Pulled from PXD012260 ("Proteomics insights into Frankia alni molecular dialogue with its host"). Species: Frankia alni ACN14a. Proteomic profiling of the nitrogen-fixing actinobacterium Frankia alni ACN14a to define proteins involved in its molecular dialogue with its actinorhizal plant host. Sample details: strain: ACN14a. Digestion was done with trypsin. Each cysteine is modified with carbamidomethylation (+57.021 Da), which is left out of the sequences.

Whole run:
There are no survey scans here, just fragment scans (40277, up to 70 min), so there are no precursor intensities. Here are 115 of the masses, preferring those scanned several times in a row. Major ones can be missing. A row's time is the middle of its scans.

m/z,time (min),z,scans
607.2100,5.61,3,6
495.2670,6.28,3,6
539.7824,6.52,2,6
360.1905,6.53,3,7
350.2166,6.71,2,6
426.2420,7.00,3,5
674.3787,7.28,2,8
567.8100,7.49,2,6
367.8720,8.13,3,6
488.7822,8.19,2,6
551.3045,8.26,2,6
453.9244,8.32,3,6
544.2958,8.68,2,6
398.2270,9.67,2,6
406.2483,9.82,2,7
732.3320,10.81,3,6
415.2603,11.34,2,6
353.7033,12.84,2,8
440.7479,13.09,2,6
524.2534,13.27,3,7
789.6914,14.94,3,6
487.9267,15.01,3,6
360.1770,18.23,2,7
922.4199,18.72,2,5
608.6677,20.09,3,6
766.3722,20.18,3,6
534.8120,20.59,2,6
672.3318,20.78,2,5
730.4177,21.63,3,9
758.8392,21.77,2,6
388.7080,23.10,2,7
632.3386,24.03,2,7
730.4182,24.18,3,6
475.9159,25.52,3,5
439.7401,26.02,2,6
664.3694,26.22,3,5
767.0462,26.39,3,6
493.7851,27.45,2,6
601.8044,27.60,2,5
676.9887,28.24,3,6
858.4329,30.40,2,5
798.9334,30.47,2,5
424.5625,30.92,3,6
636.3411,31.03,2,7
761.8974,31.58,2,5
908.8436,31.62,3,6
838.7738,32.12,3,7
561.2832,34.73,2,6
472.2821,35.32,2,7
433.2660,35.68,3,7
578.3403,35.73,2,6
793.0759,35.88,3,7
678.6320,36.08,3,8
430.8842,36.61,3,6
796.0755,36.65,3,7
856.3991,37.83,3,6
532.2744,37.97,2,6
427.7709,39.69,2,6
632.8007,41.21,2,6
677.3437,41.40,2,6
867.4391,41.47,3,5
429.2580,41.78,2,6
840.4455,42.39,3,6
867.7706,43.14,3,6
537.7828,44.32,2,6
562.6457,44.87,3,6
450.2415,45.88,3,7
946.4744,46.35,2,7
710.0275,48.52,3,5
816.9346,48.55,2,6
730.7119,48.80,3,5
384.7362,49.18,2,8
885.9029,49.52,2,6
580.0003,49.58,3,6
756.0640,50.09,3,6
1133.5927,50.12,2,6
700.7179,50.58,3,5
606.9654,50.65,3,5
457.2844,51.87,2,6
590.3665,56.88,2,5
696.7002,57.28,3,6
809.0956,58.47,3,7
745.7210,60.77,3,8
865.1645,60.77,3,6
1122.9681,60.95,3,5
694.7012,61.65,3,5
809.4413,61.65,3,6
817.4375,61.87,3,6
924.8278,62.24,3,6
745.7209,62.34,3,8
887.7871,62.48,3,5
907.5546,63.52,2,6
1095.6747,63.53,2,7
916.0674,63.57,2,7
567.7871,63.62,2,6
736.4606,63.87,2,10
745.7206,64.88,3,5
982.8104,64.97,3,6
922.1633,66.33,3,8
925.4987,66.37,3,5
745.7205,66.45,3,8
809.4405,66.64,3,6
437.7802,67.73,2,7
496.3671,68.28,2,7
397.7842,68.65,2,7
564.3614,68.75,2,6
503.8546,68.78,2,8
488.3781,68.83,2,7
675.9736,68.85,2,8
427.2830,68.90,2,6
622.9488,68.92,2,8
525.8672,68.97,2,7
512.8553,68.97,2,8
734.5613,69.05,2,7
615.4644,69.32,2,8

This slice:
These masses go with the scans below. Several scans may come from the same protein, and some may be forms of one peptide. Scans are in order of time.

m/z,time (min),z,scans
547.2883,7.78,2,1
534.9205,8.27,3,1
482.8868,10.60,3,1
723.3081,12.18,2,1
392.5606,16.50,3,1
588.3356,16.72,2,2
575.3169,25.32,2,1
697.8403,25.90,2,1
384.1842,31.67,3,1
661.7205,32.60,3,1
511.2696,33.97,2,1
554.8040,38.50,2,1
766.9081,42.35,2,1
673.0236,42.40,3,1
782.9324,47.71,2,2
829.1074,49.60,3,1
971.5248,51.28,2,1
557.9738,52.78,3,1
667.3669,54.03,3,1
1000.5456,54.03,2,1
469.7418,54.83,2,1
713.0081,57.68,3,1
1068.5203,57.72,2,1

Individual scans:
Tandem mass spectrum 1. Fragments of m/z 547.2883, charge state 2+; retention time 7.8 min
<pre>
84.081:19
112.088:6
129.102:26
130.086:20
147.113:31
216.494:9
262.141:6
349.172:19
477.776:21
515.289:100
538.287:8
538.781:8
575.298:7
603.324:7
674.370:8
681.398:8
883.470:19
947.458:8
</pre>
Best hit: RTM[Oxidation]AVVASDK, 95%
Source protein: ABC transporter ATP-binding protein (FRAAL1581, Q0RQD9)
Marked peaks:
- 147.11: y1
- 262.14: y2
- 349.17: y3
- 575.30: b5
- 674.37: b6
- 947.46: b9
- 129.10: y1-H2O
- 130.09: y1-NH3
- 883.47: b9-CH4SO
- 515.29: parent-CH4SO²⁺
- 538.29: parent-H2O²⁺
- 84.08: immonium K-NH3
- 112.09: immonium R-NH3

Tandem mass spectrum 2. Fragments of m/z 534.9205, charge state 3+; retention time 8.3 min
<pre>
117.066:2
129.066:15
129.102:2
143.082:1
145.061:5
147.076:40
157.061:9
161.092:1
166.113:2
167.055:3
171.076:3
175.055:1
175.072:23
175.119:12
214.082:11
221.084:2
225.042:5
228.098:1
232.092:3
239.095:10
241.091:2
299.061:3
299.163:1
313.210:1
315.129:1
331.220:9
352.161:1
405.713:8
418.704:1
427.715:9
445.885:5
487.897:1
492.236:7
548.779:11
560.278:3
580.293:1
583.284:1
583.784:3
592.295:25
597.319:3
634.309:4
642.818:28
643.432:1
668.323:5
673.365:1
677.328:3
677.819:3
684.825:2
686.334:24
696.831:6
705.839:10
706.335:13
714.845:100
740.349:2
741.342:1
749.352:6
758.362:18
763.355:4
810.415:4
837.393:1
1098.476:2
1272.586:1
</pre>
Best hit: SSGSTSLEQEHERR, 99%
Source protein: ABC transporter ATP-binding protein (FRAAL1581, Q0RQD9)
Marked peaks:
- 175.12: y1
- 331.22: y2
- 166.11: y2²⁺
- 597.32: y4
- 299.16: y4²⁺
- 427.72: y6²⁺
- 492.24: y7²⁺
- 548.78: y8²⁺
- 592.30: y9²⁺
- 642.82: y10²⁺
- 686.33: y11²⁺
- 714.85: y12²⁺
- 758.36: y13²⁺
- 175.07: b2
- 232.09: b3
- 313.21: y2-H2O
- 580.29: y4-NH3
- 837.39: y6-NH3
- 583.28: y9-H2O²⁺
- 583.78: y9-NH3²⁺
- 634.31: y10-NH3²⁺
- 677.33: y11-H2O²⁺
- 677.82: y11-NH3²⁺
- 705.84: y12-H2O²⁺
- 706.34: y12-NH3²⁺
- 749.35: y13-H2O²⁺
- 157.06: b2-H2O
- 214.08: b3-H2O
- 147.08: a2
- 117.07: int SG-CO
- 145.06: int SG

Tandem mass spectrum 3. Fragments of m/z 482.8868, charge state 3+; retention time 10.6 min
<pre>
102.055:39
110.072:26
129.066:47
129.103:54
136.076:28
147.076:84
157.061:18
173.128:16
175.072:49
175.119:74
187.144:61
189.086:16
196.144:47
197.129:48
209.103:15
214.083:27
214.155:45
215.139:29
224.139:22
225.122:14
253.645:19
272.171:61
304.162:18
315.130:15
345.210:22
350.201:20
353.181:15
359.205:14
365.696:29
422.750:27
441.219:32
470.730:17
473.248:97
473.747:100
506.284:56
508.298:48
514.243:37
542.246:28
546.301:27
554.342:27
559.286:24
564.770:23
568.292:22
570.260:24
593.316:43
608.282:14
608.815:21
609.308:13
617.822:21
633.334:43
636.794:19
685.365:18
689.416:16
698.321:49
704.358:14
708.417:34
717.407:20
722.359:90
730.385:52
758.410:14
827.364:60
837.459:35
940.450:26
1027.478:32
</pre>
Against scan 2, the neutral mass is about 156.10 Da lighter. The peaks in common include that scan's b2 and y1. Moved by the same mass, divided by the ion's charge: scan 2's y4 to 441.22 (y3 here), y8²⁺ to 470.73 (y7²⁺ here), y9²⁺ to 514.24 (y8²⁺ here), y10²⁺ to 564.77 (y9²⁺ here), y11²⁺ to 608.28 (y10²⁺ here).
Best hit: SSGSTSLEQEHER, 99%
Source protein: ABC transporter ATP-binding protein (FRAAL1581, Q0RQD9)
Marked peaks:
- 175.12: y1
- 304.16: y2
- 441.22: y3
- 570.26: y4
- 698.32: y5
- 827.36: y6
- 940.45: y7
- 470.73: y7²⁺
- 1027.48: y8
- 514.24: y8²⁺
- 564.77: y9²⁺
- 608.28: y10²⁺
- 636.79: y11²⁺
- 175.07: b2
- 157.06: b2-H2O
- 214.08: b3-H2O
- 147.08: a2
- 102.06: immonium E
- 110.07: immonium H

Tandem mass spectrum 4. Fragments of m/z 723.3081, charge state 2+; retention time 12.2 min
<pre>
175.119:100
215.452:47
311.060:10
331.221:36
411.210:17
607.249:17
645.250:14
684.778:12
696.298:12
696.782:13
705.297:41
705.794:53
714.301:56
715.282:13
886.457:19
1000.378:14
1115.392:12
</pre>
Best hit: GRDYDDYDDRR, 90%
Source protein: ABC transporter ATP-binding protein (FRAAL1581, Q0RQD9)
Marked peaks:
- 175.12: y1
- 331.22: y2
- 607.25: b5
- 1115.39: b9
- 714.30: parent-H2O²⁺

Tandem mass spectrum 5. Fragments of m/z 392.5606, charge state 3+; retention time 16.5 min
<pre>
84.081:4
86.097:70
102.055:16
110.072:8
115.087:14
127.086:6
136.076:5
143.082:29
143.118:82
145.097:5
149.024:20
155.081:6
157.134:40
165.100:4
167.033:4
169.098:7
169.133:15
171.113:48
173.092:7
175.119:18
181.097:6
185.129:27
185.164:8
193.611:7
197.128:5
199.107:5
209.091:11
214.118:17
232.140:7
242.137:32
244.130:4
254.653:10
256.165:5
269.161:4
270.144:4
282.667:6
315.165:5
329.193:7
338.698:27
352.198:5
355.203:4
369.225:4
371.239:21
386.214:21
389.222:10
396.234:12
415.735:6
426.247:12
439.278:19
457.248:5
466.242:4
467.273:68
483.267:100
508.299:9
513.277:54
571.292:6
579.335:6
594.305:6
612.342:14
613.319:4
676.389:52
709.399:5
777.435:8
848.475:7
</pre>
Best hit: RAPAAPVSGPPR, 99%
Source protein: ABC transporter ATP-binding protein (FRAAL1581, Q0RQD9)
Marked peaks:
- 175.12: y1
- 369.23: y3
- 426.25: y4
- 513.28: y5
- 612.34: y6
- 709.40: y7
- 355.20: y7²⁺
- 396.23: b4
- 467.27: b5
- 282.67: b6²⁺
- 352.20: y3-NH3
- 439.28: a5

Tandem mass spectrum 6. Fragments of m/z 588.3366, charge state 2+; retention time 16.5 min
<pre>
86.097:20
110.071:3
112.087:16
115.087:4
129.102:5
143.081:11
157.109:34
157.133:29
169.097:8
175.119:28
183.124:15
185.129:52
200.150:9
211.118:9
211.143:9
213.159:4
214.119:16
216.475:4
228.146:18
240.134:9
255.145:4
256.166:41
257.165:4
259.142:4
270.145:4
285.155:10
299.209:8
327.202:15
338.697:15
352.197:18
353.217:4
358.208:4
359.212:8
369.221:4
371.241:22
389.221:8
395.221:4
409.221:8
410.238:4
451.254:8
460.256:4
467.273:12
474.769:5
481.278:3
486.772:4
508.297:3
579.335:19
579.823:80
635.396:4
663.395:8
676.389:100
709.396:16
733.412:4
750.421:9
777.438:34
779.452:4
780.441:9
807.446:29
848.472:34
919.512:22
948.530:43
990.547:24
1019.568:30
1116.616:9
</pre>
Same neutral mass as scan 5, at another charge and at about the same time. The peaks in common include scan 5's b5, y1, y3 and y7.
Best hit: RAPAAPVSGPPR, 99%
Source protein: ABC transporter ATP-binding protein (FRAAL1581, Q0RQD9)
Marked peaks:
- 175.12: y1
- 369.22: y3
- 709.40: y7
- 780.44: y8
- 948.53: y10
- 474.77: y10²⁺
- 1019.57: y11
- 228.15: b2
- 467.27: b5
- 663.40: b7
- 750.42: b8
- 807.45: b9
- 157.11: y1-H2O
- 255.15: y2-NH3
- 352.20: y3-NH3
- 409.22: y4-NH3
- 211.12: b2-NH3
- 733.41: b8-NH3
- 395.22: b9-H2O²⁺
- 200.15: a2
- 635.40: a7
- 779.45: a9
- 579.34: parent-H2O²⁺
- 579.82: parent-NH3²⁺
- 240.13: int APA
- 112.09: immonium R-NH3

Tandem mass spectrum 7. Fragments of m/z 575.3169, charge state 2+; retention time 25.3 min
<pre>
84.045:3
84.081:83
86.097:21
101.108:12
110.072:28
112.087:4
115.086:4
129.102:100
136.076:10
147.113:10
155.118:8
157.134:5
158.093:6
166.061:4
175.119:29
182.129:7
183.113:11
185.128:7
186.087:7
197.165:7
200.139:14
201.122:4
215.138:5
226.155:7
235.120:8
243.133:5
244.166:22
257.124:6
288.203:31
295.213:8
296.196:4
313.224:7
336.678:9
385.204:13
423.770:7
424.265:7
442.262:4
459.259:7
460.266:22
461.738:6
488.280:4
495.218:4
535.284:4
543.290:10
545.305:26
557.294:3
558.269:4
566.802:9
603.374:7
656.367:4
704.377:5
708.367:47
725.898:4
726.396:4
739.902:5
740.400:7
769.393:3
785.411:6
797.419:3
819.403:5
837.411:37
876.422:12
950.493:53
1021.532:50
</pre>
Best hit: KALEYGAELR, 99%
Source protein: ABC transporter ATP-binding protein (FRAAL1581, Q0RQD9)
Marked peaks:
- 175.12: y1
- 288.20: y2
- 488.28: y4
- 545.31: y5
- 708.37: y6
- 837.41: y7
- 950.49: y8
- 1021.53: y9
- 200.14: b2
- 313.22: b3
- 442.26: b4
- 158.09: y1-NH3
- 819.40: y7-H2O
- 182.13: b2-H2O
- 183.11: b2-NH3
- 295.21: b3-H2O
- 296.20: b3-NH3
- 101.11: a1
- 566.80: parent-NH3²⁺
- 157.13: int AL-CO
- 185.13: int AL
- 215.14: int LE-CO
- 243.13: int LE
- 84.05: immonium E-H2O
- 84.08: immonium K-NH3
- 86.10: immonium L/I
- 112.09: immonium R-NH3
- 136.08: immonium Y

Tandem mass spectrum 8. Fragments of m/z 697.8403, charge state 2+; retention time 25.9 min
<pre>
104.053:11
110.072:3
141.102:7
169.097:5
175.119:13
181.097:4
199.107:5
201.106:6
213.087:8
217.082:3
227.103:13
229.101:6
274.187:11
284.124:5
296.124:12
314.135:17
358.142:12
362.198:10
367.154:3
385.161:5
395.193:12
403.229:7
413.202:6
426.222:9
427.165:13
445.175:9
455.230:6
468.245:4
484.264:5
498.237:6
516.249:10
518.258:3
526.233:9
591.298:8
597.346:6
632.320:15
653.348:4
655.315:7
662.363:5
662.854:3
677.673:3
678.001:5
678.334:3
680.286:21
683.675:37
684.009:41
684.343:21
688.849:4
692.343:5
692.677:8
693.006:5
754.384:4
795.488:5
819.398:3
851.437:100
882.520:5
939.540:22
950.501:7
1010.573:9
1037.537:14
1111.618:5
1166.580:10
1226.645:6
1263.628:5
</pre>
Best hit: MPESVPVHDEVR, 99%
Source protein: ABC transporter ATP-binding protein (FRAAL1581, Q0RQD9)
Marked peaks:
- 175.12: y1
- 274.19: y2
- 403.23: y3
- 518.26: y4
- 655.32: y5
- 754.38: y6
- 851.44: y7
- 426.22: y7²⁺
- 950.50: y8
- 1037.54: y9
- 1166.58: y10
- 1263.63: y11
- 632.32: y11²⁺
- 229.10: b2
- 358.14: b3
- 445.18: b4
- 427.17: b4-H2O
- 526.23: b5-H2O
- 201.11: a2
- 199.11: int PE-CO
- 217.08: int ES
- 227.10: int PE
- 296.12: int PES-H2O
- 314.14: int PES
- 413.20: int PESV
- 104.05: immonium M
- 110.07: immonium H

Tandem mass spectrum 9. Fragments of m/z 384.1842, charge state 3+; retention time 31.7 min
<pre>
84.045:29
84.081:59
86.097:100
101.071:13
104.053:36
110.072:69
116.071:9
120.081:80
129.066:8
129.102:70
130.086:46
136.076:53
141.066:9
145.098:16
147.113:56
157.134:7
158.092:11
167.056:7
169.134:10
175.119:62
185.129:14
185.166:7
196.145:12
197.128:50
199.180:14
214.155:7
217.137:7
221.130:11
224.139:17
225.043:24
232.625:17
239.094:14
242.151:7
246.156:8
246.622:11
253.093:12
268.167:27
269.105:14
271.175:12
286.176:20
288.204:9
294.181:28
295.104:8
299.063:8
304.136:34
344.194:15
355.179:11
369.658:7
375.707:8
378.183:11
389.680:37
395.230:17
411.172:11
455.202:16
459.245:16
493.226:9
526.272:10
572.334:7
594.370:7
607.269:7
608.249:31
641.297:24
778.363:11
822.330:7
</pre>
Best hit: QLMHDMTFK, 99%
Source protein: ABC transporter ATP-binding protein (FRAAL1581, Q0RQD9)
Marked peaks:
- 147.11: y1
- 294.18: y2
- 395.23: y3
- 526.27: y4
- 641.30: y5
- 778.36: y6
- 389.68: y6²⁺
- 455.20: y7²⁺
- 242.15: b2
- 129.10: y1-H2O
- 130.09: y1-NH3
- 224.14: b2-H2O
- 355.18: b3-H2O
- 493.23: b4-NH3
- 246.62: b4-H2O²⁺
- 607.27: b5-H2O
- 608.25: b5-NH3
- 304.14: b5-H2O²⁺
- 369.66: b6-H2O²⁺
- 101.07: a1
- 214.16: a2
- 378.18: parent-H2O³⁺
- 253.09: int HD
- 269.11: int MH
- 84.05: immonium Q-NH3
- 84.08: immonium K-NH3
- 86.10: immonium L/I
- 104.05: immonium M
- 110.07: immonium H
- 120.08: immonium F

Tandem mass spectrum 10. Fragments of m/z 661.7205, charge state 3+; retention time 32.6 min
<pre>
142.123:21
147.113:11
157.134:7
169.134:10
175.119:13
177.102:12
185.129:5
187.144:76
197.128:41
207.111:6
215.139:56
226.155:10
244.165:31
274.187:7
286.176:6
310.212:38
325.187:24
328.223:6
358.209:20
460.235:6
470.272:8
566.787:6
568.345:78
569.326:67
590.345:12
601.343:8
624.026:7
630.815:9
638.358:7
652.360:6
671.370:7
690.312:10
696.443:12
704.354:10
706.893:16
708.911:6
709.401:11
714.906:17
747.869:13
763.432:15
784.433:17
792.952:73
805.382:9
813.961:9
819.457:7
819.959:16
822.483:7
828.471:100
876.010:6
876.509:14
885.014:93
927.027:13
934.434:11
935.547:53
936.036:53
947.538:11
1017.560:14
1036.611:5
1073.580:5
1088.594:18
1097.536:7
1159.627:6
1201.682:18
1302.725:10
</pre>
Best hit: ITLAGVLRPDNHKPINPK, 99%
Source protein: ABC transporter ATP-binding protein (FRAAL1581, Q0RQD9)
Marked peaks:
- 147.11: y1
- 244.17: y2
- 358.21: y3
- 568.35: y5
- 696.44: y6
- 947.54: y8
- 1159.63: y10
- 714.91: y12²⁺
- 792.95: y14²⁺
- 828.47: y15²⁺
- 885.01: y16²⁺
- 590.35: y16³⁺
- 624.03: y17³⁺
- 215.14: b2
- 328.22: b3
- 1036.61: b10
- 226.16: y2-H2O
- 784.43: y14-NH3²⁺
- 819.46: y15-H2O²⁺
- 819.96: y15-NH3²⁺
- 876.01: y16-H2O²⁺
- 927.03: y17-NH3²⁺
- 197.13: b2-H2O
- 310.21: b3-H2O
- 187.14: a2
- 157.13: int LA-CO
- 185.13: int LA
- 286.18: int TLA
- 325.19: int PIN

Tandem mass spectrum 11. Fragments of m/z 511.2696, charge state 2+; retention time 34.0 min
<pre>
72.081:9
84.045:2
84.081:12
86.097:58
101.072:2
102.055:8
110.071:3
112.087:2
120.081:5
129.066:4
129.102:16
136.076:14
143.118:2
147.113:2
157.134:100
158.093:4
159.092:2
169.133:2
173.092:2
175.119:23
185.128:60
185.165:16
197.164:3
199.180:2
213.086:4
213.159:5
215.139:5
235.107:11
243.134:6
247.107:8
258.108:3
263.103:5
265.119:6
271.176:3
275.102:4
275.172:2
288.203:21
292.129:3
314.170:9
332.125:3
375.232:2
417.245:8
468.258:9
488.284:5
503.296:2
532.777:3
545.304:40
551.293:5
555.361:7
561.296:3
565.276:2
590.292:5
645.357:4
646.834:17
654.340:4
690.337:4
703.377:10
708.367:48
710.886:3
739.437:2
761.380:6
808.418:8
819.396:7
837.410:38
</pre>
Against scan 7, the neutral mass is about 128.09 Da lighter. Recurring here: that scan's y1, y2, y4, y5, y6 and y7. Shifted by that mass: scan 7's b3 to 185.13 (b2 here), b4 to 314.17 (b3 here).
Best hit: ALEYGAELR, 99%
Source protein: ABC transporter ATP-binding protein (FRAAL1581, Q0RQD9)
Marked peaks:
- 175.12: y1
- 288.20: y2
- 417.25: y3
- 488.28: y4
- 545.30: y5
- 708.37: y6
- 837.41: y7
- 185.13: b2
- 314.17: b3
- 158.09: y1-NH3
- 271.18: y2-NH3
- 819.40: y7-H2O
- 157.13: a2
- 101.07: int GA-CO
- 129.07: int GA
- 215.14: int LE-CO
- 243.13: int LE
- 258.11: int GAE
- 292.13: int YGA
- 84.05: immonium E-H2O
- 86.10: immonium L/I
- 102.06: immonium E
- 112.09: immonium R-NH3
- 136.08: immonium Y

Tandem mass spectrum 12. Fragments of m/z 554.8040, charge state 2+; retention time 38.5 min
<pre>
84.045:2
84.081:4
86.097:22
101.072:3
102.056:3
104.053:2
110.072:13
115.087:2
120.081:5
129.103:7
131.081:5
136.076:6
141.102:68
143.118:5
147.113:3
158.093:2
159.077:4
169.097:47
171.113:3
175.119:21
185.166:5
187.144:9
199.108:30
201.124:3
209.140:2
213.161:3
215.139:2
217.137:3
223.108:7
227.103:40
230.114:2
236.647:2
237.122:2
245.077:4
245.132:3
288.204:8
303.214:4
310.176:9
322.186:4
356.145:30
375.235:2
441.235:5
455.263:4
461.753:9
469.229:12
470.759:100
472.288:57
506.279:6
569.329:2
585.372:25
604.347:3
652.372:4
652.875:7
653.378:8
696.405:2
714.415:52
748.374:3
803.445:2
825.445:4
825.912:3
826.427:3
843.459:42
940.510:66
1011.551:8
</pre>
Best hit: PAPEELPSIR, 50% or PAPEELPSLR, 50%
Leucine and isoleucine cannot be told apart here.
Source protein: ABC transporter ATP-binding protein (FRAAL1581, Q0RQD9)
Marked peaks (best match):
- 175.12: y1
- 288.20: y2
- 375.24: y3
- 472.29: y4
- 585.37: y5
- 714.42: y6
- 843.46: y7
- 940.51: y8
- 470.76: y8²⁺
- 1011.55: y9
- 506.28: y9²⁺
- 169.10: b2
- 158.09: y1-NH3
- 455.26: y4-NH3
- 696.41: y6-H2O
- 825.45: y7-H2O
- 826.43: y7-NH3
- 461.75: y8-H2O²⁺
- 141.10: a2
- 199.11: int PE-CO
- 201.12: int SI
- 227.10: int PE
- 356.15: int PEE
- 469.23: int PEEL
- 84.05: immonium E-H2O
- 86.10: immonium L/I
- 102.06: immonium E

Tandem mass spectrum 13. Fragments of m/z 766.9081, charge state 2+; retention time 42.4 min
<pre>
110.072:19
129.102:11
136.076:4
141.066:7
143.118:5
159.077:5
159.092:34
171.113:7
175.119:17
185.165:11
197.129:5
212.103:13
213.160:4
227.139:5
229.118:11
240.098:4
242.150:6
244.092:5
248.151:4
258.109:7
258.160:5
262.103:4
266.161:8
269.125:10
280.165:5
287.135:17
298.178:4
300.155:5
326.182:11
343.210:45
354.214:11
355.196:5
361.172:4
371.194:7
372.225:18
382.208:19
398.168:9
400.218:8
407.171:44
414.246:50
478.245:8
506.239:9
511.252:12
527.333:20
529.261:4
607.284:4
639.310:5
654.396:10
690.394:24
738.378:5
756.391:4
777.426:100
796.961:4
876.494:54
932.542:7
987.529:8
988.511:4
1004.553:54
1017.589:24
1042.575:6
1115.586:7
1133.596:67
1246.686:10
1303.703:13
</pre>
Best hit: GTAGLEQVSYIAPAR, 99%
Source protein: ABC transporter ATP-binding protein (FRAAL1581, Q0RQD9)
Marked peaks:
- 175.12: y1
- 343.21: y3
- 414.25: y4
- 527.33: y5
- 690.39: y6
- 777.43: y7
- 876.49: y8
- 1004.55: y9
- 1133.60: y10
- 1246.69: y11
- 1303.70: y12
- 159.08: b2
- 287.14: b4
- 400.22: b5
- 529.26: b6
- 756.39: b8
- 326.18: y3-NH3
- 987.53: y9-NH3
- 1115.59: y10-H2O
- 141.07: b2-H2O
- 212.10: b3-H2O
- 269.13: b4-H2O
- 382.21: b5-H2O
- 511.25: b6-H2O
- 639.31: b7-H2O
- 738.38: b8-H2O
- 372.23: a5
- 143.12: int GL-CO
- 171.11: int GL
- 240.10: int EQ-H2O
- 242.15: int AGL
- 258.11: int EQ
- 300.16: int GLE
- 371.19: int LEQ
- 136.08: immonium Y

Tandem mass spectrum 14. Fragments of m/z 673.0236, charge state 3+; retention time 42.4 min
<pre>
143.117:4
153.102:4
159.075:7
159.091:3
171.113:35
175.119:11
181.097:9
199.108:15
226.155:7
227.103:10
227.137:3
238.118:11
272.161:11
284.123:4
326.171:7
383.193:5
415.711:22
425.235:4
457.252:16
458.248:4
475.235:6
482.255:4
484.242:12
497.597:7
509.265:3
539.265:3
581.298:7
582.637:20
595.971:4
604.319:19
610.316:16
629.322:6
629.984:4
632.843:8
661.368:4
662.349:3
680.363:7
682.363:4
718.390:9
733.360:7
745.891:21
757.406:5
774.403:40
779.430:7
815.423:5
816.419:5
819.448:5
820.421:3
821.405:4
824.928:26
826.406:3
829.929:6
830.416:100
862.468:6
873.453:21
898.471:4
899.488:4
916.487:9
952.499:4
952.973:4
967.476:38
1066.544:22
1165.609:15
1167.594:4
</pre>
Best hit: LGTPTGPEVVVHPEFPQGR, 99%
Source protein: ABC transporter ATP-binding protein (FRAAL1581, Q0RQD9)
Marked peaks:
- 175.12: y1
- 457.25: y4
- 604.32: y5
- 733.36: y6
- 830.42: y7
- 415.71: y7²⁺
- 967.48: y8
- 484.24: y8²⁺
- 1066.54: y9
- 1165.61: y10
- 632.84: y11²⁺
- 745.89: y13²⁺
- 774.40: y14²⁺
- 824.93: y15²⁺
- 873.45: y16²⁺
- 582.64: y16³⁺
- 171.11: b2
- 272.16: b3
- 475.24: y8-H2O²⁺
- 816.42: y15-NH3²⁺
- 153.10: b2-H2O
- 820.42: b16-H2O²⁺
- 143.12: a2
- 159.08: int GT
- 181.10: int TP-H2O
- 199.11: int TP
- 227.10: int PE
- 284.12: int GPE
- 326.17: int PEV
- 383.19: int GPEV
- 661.37: int PEVVVH

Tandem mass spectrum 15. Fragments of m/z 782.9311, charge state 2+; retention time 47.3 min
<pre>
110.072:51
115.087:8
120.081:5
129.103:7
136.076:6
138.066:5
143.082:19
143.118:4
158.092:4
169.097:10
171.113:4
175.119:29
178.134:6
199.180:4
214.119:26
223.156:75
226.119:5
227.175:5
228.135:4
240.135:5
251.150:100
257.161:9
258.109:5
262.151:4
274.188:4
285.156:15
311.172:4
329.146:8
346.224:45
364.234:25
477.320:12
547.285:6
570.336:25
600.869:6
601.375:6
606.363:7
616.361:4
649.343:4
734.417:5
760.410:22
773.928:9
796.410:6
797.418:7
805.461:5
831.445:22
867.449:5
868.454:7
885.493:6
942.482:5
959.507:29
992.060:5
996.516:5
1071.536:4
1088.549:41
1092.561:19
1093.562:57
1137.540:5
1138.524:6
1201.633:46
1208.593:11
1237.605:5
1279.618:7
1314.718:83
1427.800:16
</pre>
Best hit: HLLLEQAGSGWVVR, 99%
Source protein: ABC transporter ATP-binding protein (FRAAL1581, Q0RQD9)
Marked peaks:
- 175.12: y1
- 274.19: y2
- 616.36: y5
- 760.41: y7
- 831.45: y8
- 959.51: y9
- 1088.55: y10
- 1201.63: y11
- 1314.72: y12
- 1427.80: y13
- 251.15: b2
- 364.23: b3
- 477.32: b4
- 606.36: b5
- 734.42: b6
- 805.46: b7
- 158.09: y1-NH3
- 257.16: y2-NH3
- 942.48: y9-NH3
- 649.34: y12-NH3²⁺
- 346.22: b3-H2O
- 223.16: a2
- 773.93: parent-H2O²⁺
- 199.18: int LL-CO
- 227.18: int LL
- 258.11: int EQ
- 329.15: int EQA
- 110.07: immonium H

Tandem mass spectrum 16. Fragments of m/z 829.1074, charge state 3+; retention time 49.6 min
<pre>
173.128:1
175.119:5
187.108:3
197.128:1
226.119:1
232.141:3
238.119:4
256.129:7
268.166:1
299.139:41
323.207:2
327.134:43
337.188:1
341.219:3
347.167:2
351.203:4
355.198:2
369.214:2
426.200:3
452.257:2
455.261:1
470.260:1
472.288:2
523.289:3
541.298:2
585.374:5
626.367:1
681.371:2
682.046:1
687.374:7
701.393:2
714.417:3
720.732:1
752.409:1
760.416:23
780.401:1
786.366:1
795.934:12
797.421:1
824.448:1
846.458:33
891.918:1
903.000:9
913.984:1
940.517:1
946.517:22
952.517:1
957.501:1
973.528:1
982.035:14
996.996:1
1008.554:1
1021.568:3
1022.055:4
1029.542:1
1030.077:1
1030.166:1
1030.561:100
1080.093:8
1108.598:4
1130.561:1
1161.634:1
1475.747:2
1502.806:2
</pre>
Best hit: YYVPASITAPSARPAPEELPSLR, 99%
Source protein: ABC transporter ATP-binding protein (FRAAL1581, Q0RQD9)
Marked peaks:
- 175.12: y1
- 472.29: y4
- 585.37: y5
- 714.42: y6
- 940.52: y8
- 1108.60: y10
- 760.42: y14²⁺
- 795.93: y15²⁺
- 846.46: y16²⁺
- 903.00: y17²⁺
- 946.52: y18²⁺
- 982.04: y19²⁺
- 1030.56: y20²⁺
- 687.37: y20³⁺
- 1080.09: y21²⁺
- 1161.63: y22²⁺
- 327.13: b2
- 426.20: b3
- 455.26: y4-NH3
- 1502.81: y14-NH3
- 973.53: y19-NH3²⁺
- 1022.06: y20-NH3²⁺
- 299.14: a2
- 197.13: int VP
- 238.12: int PAS-H2O
- 256.13: int PAS
- 268.17: int VPA
- 355.20: int VPAS
- 369.21: int PASI
- 470.26: int PASIT
- 541.30: int PASITA

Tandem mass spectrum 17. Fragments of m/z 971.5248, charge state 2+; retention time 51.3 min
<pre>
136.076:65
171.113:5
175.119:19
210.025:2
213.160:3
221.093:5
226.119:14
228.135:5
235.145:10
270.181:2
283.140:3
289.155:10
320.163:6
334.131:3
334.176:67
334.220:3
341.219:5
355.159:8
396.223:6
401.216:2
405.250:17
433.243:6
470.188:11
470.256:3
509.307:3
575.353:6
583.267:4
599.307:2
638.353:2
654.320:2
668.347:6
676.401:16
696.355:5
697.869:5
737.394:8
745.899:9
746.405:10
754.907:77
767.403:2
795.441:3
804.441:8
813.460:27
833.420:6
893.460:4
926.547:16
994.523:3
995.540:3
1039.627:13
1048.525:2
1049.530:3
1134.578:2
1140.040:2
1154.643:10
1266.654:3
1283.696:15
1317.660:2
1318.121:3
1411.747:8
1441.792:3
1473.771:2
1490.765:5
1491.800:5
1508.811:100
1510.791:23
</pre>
Best hit: IGYVPQEDLLHTSLTVR at M+1, 99%
Source protein: ABC transporter ATP-binding protein (FRAAL1581, Q0RQD9)
Marked peaks:
- 175.12: y1
- 575.35: y5
- 676.40: y6
- 813.46: y7
- 926.55: y8
- 1039.63: y9
- 1154.64: y10
- 1283.70: y11
- 1411.75: y12
- 1508.81: y13
- 754.91: y13²⁺
- 804.44: y14²⁺
- 171.11: b2
- 334.18: b3
- 433.24: b4
- 795.44: y7-H2O
- 1266.65: y11-NH3
- 697.87: y12-NH3²⁺
- 745.90: y13-H2O²⁺
- 405.25: a4
- 221.09: int GY
- 226.12: int PQ
- 320.16: int GYV
- 355.16: int PQE
- 470.19: int PQED
- 696.36: int PQEDLL
- 136.08: immonium Y
- 746.41: y13-H2O²⁺ 13C

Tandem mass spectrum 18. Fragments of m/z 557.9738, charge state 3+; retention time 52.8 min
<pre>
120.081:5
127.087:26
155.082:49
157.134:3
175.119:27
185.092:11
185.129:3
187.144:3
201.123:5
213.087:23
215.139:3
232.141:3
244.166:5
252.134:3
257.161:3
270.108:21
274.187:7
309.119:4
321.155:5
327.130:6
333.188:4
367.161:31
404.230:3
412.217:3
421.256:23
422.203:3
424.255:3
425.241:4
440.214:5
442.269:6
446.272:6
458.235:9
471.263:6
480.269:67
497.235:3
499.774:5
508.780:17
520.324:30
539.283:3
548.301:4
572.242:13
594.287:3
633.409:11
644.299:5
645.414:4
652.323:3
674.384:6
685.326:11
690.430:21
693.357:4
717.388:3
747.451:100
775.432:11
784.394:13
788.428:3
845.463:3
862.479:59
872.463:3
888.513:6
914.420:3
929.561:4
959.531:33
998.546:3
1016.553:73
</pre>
Best hit: ARDNDIVITDLLASR, 90%
Source protein: ABC transporter ATP-binding protein (FRAAL1581, Q0RQD9)
Marked peaks:
- 175.12: y1
- 333.19: y3
- 446.27: y4
- 674.38: y6
- 775.43: y7
- 888.51: y8
- 572.24: b5
- 685.33: b6
- 784.39: b7

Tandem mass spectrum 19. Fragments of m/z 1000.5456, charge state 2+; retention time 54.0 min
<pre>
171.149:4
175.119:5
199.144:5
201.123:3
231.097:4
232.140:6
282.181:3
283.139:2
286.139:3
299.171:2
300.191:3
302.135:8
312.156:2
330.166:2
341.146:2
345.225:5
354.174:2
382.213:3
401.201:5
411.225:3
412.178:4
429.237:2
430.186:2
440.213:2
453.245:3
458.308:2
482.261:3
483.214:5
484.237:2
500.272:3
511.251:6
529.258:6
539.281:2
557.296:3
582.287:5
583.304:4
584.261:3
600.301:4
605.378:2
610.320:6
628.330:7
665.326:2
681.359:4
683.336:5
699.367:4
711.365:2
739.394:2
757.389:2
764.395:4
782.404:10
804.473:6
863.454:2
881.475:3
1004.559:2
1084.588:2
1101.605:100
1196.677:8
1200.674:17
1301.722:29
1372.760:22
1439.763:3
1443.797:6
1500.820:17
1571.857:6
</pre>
Best hit: VVTEAGAATVPAEAQFIIGR, 99%
Source protein: ABC transporter ATP-binding protein (FRAAL1581, Q0RQD9)
Marked peaks:
- 175.12: y1
- 232.14: y2
- 345.23: y3
- 458.31: y4
- 605.38: y5
- 804.47: y7
- 1004.56: y9
- 1101.61: y10
- 1200.67: y11
- 1301.72: y12
- 1372.76: y13
- 1443.80: y14
- 1500.82: y15
- 1571.86: y16
- 199.14: b2
- 300.19: b3
- 429.24: b4
- 500.27: b5
- 557.30: b6
- 628.33: b7
- 699.37: b8
- 1084.59: y10-NH3
- 282.18: b3-H2O
- 411.23: b4-H2O
- 482.26: b5-H2O
- 539.28: b6-H2O
- 610.32: b7-H2O
- 681.36: b8-H2O
- 782.40: b9-H2O
- 881.48: b10-H2O
- 171.15: a2
- 201.12: int VT
- 231.10: int TE
- 302.14: int TEA
- 312.16: int VTE-H2O
- 330.17: int VTE
- 401.20: int VTEA

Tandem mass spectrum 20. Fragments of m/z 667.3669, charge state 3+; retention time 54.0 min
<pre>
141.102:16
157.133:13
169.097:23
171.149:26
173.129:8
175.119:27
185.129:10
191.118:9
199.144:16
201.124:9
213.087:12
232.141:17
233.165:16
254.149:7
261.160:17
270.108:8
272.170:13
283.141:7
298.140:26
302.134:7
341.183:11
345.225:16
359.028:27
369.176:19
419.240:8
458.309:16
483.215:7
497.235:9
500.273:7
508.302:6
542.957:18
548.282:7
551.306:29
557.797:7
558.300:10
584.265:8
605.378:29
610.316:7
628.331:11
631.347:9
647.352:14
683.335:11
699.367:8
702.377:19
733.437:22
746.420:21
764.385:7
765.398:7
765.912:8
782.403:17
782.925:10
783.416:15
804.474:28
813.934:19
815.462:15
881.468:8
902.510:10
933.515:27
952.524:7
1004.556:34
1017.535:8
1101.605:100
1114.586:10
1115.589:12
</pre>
The same neutral mass as scan 19, in a different charge state and at about the same time. Recurring here: scan 19's y1, y2, y3, y4, y5, y7, y9 and y10.
Best hit: VVTEAGAATVPAEAQFIIGR, 99%
Source protein: ABC transporter ATP-binding protein (FRAAL1581, Q0RQD9)
Marked peaks:
- 175.12: y1
- 232.14: y2
- 345.23: y3
- 458.31: y4
- 605.38: y5
- 733.44: y6
- 804.47: y7
- 933.52: y8
- 1004.56: y9
- 1101.61: y10
- 551.31: y10²⁺
- 199.14: b2
- 500.27: b5
- 628.33: b7
- 699.37: b8
- 610.32: b7-H2O
- 782.40: b9-H2O
- 881.47: b10-H2O
- 171.15: a2
- 141.10: int PA-CO
- 169.10: int PA
- 173.13: int VT-CO
- 201.12: int VT
- 233.17: int FI-CO
- 261.16: int FI
- 298.14: int PAE
- 302.13: int TEA
- 369.18: int PAEA
- 497.24: int PAEAQ

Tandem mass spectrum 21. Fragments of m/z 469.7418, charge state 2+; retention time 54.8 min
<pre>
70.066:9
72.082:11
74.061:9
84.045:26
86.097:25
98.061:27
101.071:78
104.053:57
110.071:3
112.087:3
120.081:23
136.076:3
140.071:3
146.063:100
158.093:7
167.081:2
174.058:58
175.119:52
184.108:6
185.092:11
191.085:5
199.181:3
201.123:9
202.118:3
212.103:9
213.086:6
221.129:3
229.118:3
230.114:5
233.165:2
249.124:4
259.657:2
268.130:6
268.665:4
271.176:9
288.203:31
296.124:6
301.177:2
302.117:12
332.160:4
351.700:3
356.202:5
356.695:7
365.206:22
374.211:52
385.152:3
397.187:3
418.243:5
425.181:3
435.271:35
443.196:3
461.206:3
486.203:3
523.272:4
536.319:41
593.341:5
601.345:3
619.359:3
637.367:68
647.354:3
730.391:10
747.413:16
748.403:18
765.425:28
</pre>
Best hit: [Acetyl]-MQTTFLR, 99%
Source protein: ABC transporter ATP-binding protein (FRAAL1581, Q0RQD9)
Marked peaks:
- 175.12: y1
- 288.20: y2
- 435.27: y3
- 536.32: y4
- 268.67: y4²⁺
- 637.37: y5
- 765.43: y6
- 174.06: b1
- 302.12: b2
- 158.09: y1-NH3
- 271.18: y2-NH3
- 418.24: y3-NH3
- 259.66: y4-H2O²⁺
- 619.36: y5-H2O
- 747.41: y6-H2O
- 748.40: y6-NH3
- 374.21: y6-H2O²⁺
- 385.15: b3-H2O
- 486.20: b4-H2O
- 146.06: a1
- 202.12: int QT-CO
- 212.10: int QT-H2O
- 221.13: int TF-CO
- 230.11: int QT
- 249.12: int TF
- 74.06: immonium T
- 84.05: immonium Q-NH3
- 86.10: immonium L/I
- 101.07: immonium Q
- 104.05: immonium M
- 112.09: immonium R-NH3
- 120.08: immonium F

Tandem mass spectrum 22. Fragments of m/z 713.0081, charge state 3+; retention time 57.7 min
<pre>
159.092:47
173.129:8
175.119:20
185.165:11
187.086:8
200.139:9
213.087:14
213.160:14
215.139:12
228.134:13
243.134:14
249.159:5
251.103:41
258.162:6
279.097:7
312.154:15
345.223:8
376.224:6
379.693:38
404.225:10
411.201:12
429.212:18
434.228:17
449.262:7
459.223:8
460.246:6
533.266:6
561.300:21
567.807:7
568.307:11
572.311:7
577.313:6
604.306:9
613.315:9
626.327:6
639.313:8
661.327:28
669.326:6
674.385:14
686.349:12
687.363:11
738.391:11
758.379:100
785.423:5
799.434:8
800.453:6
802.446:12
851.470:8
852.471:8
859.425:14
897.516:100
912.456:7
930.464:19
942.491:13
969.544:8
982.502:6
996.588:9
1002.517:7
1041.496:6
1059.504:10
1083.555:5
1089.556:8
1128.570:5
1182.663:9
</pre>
Best hit: DYPDVFLN[Deamidated]LEATPGAESAAR, 85% or DYPDVFLNLEATPGAESAAR at M+1, 5%
Either deamidation, or the instrument picked a heavier isotope.
Source protein: ABC transporter ATP-binding protein (FRAAL1581, Q0RQD9)
Marked peaks (best match):
- 175.12: y1
- 404.23: y4
- 533.27: y5
- 604.31: y6
- 661.33: y7
- 758.38: y8
- 379.69: y8²⁺
- 859.43: y9
- 930.46: y10
- 1059.50: y11
- 279.10: b2
- 912.46: y10-H2O
- 1041.50: y11-H2O
- 251.10: a2
- 312.15: int PDV
- 459.22: int PDVF
- 572.31: int PDVFL

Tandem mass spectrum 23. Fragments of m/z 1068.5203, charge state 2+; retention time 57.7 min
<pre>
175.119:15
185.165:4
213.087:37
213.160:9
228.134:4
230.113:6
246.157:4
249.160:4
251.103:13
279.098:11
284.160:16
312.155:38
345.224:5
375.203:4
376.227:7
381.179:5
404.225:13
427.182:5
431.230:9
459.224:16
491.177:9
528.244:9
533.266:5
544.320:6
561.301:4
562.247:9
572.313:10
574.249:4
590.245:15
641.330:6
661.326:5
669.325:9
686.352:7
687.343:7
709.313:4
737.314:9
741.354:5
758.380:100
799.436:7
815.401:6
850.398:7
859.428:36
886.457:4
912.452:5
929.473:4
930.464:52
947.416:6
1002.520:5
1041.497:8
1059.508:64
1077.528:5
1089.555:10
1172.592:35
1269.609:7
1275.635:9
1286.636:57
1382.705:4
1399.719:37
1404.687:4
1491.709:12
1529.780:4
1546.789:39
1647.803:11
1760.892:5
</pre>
Compared with scan 22, the neutral mass is about 0.98 Da lighter. The peaks in common include scan 22's y1, y4, y5, y7, y8, y9, y10 and y11.
Best hit: DYPDVFLNLEATPGAESAAR, 99%
Source protein: ABC transporter ATP-binding protein (FRAAL1581, Q0RQD9)
Marked peaks:
- 175.12: y1
- 246.16: y2
- 404.23: y4
- 533.27: y5
- 661.33: y7
- 758.38: y8
- 859.43: y9
- 930.46: y10
- 1059.51: y11
- 1172.59: y12
- 1286.64: y13
- 1399.72: y14
- 1546.79: y15
- 1760.89: y17
- 929.47: y18²⁺
- 279.10: b2
- 491.18: b4
- 590.25: b5
- 737.31: b6
- 850.40: b7
- 1077.53: b9
- 741.35: y8-NH3
- 912.45: y10-H2O
- 1041.50: y11-H2O
- 1269.61: y13-NH3
- 947.42: b8-NH3
- 251.10: a2
- 562.25: a5
- 213.09: int PD
- 228.13: int LN
- 230.11: int SAA
- 312.16: int PDV
- 375.20: int FLN
- 459.22: int PDVF
- 686.35: int PDVFLN
Probable second peptide in the scan: VLYIGVSEWSAEQITDAVR, 2+, precursor 1068.55. Ions: b2 213.16, y3 345.22, y5 561.30, y9 1002.52, y10 1089.56, y11 1275.64, y13 1491.71, y15 1647.80

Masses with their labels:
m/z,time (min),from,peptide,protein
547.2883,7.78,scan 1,RTM[Oxidation]AVVASDK,ABC transporter ATP-binding protein (Q0RQD9)
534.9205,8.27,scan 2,SSGSTSLEQEHERR,ABC transporter ATP-binding protein (Q0RQD9)
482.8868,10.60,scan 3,SSGSTSLEQEHER,ABC transporter ATP-binding protein (Q0RQD9)
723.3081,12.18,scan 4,GRDYDDYDDRR,ABC transporter ATP-binding protein (Q0RQD9)
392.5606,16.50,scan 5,RAPAAPVSGPPR,ABC transporter ATP-binding protein (Q0RQD9)
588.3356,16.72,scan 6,RAPAAPVSGPPR,ABC transporter ATP-binding protein (Q0RQD9)
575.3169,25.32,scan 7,KALEYGAELR,ABC transporter ATP-binding protein (Q0RQD9)
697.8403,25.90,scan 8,MPESVPVHDEVR,ABC transporter ATP-binding protein (Q0RQD9)
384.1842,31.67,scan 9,QLMHDMTFK,ABC transporter ATP-binding protein (Q0RQD9)
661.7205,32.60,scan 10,ITLAGVLRPDNHKPINPK,ABC transporter ATP-binding protein (Q0RQD9)
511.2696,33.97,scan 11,ALEYGAELR,ABC transporter ATP-binding protein (Q0RQD9)
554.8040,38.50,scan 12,PAPEELPSIR (I or L uncertain),ABC transporter ATP-binding protein (Q0RQD9)
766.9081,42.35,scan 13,GTAGLEQVSYIAPAR,ABC transporter ATP-binding protein (Q0RQD9)
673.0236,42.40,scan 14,LGTPTGPEVVVHPEFPQGR,ABC transporter ATP-binding protein (Q0RQD9)
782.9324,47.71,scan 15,HLLLEQAGSGWVVR,ABC transporter ATP-binding protein (Q0RQD9)
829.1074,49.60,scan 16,YYVPASITAPSARPAPEELPSLR,ABC transporter ATP-binding protein (Q0RQD9)
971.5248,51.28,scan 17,IGYVPQEDLLHTSLTVR at M+1,ABC transporter ATP-binding protein (Q0RQD9)
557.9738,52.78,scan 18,ARDNDIVITDLLASR,ABC transporter ATP-binding protein (Q0RQD9)
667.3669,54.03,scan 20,VVTEAGAATVPAEAQFIIGR,ABC transporter ATP-binding protein (Q0RQD9)
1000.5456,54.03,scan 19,VVTEAGAATVPAEAQFIIGR,ABC transporter ATP-binding protein (Q0RQD9)
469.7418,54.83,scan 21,[Acetyl]-MQTTFLR,ABC transporter ATP-binding protein (Q0RQD9)
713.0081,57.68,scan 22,DYPDVFLN[Deamidated]LEATPGAESAAR,ABC transporter ATP-binding protein (Q0RQD9)
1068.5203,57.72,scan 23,DYPDVFLNLEATPGAESAAR,ABC transporter ATP-binding protein (Q0RQD9)

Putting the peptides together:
- Scans 1, 2, 3, 4, 5, 6, 7, 8, 9, 10, 11, 12, 13, 14, 15, 16, 17, 18, 19, 20, 21, 22 and 23: 20 peptides of ABC transporter ATP-binding protein (FRAAL1581, Q0RQD9). These scans cover residues 1-27, 44-57, 71-82, 85-103, 151-161, 166-179, 194-208, 287-295, 348-374, 502-521, 527-549, 563-572, 748-762, 777-794 and 840-851 of its 851 residues.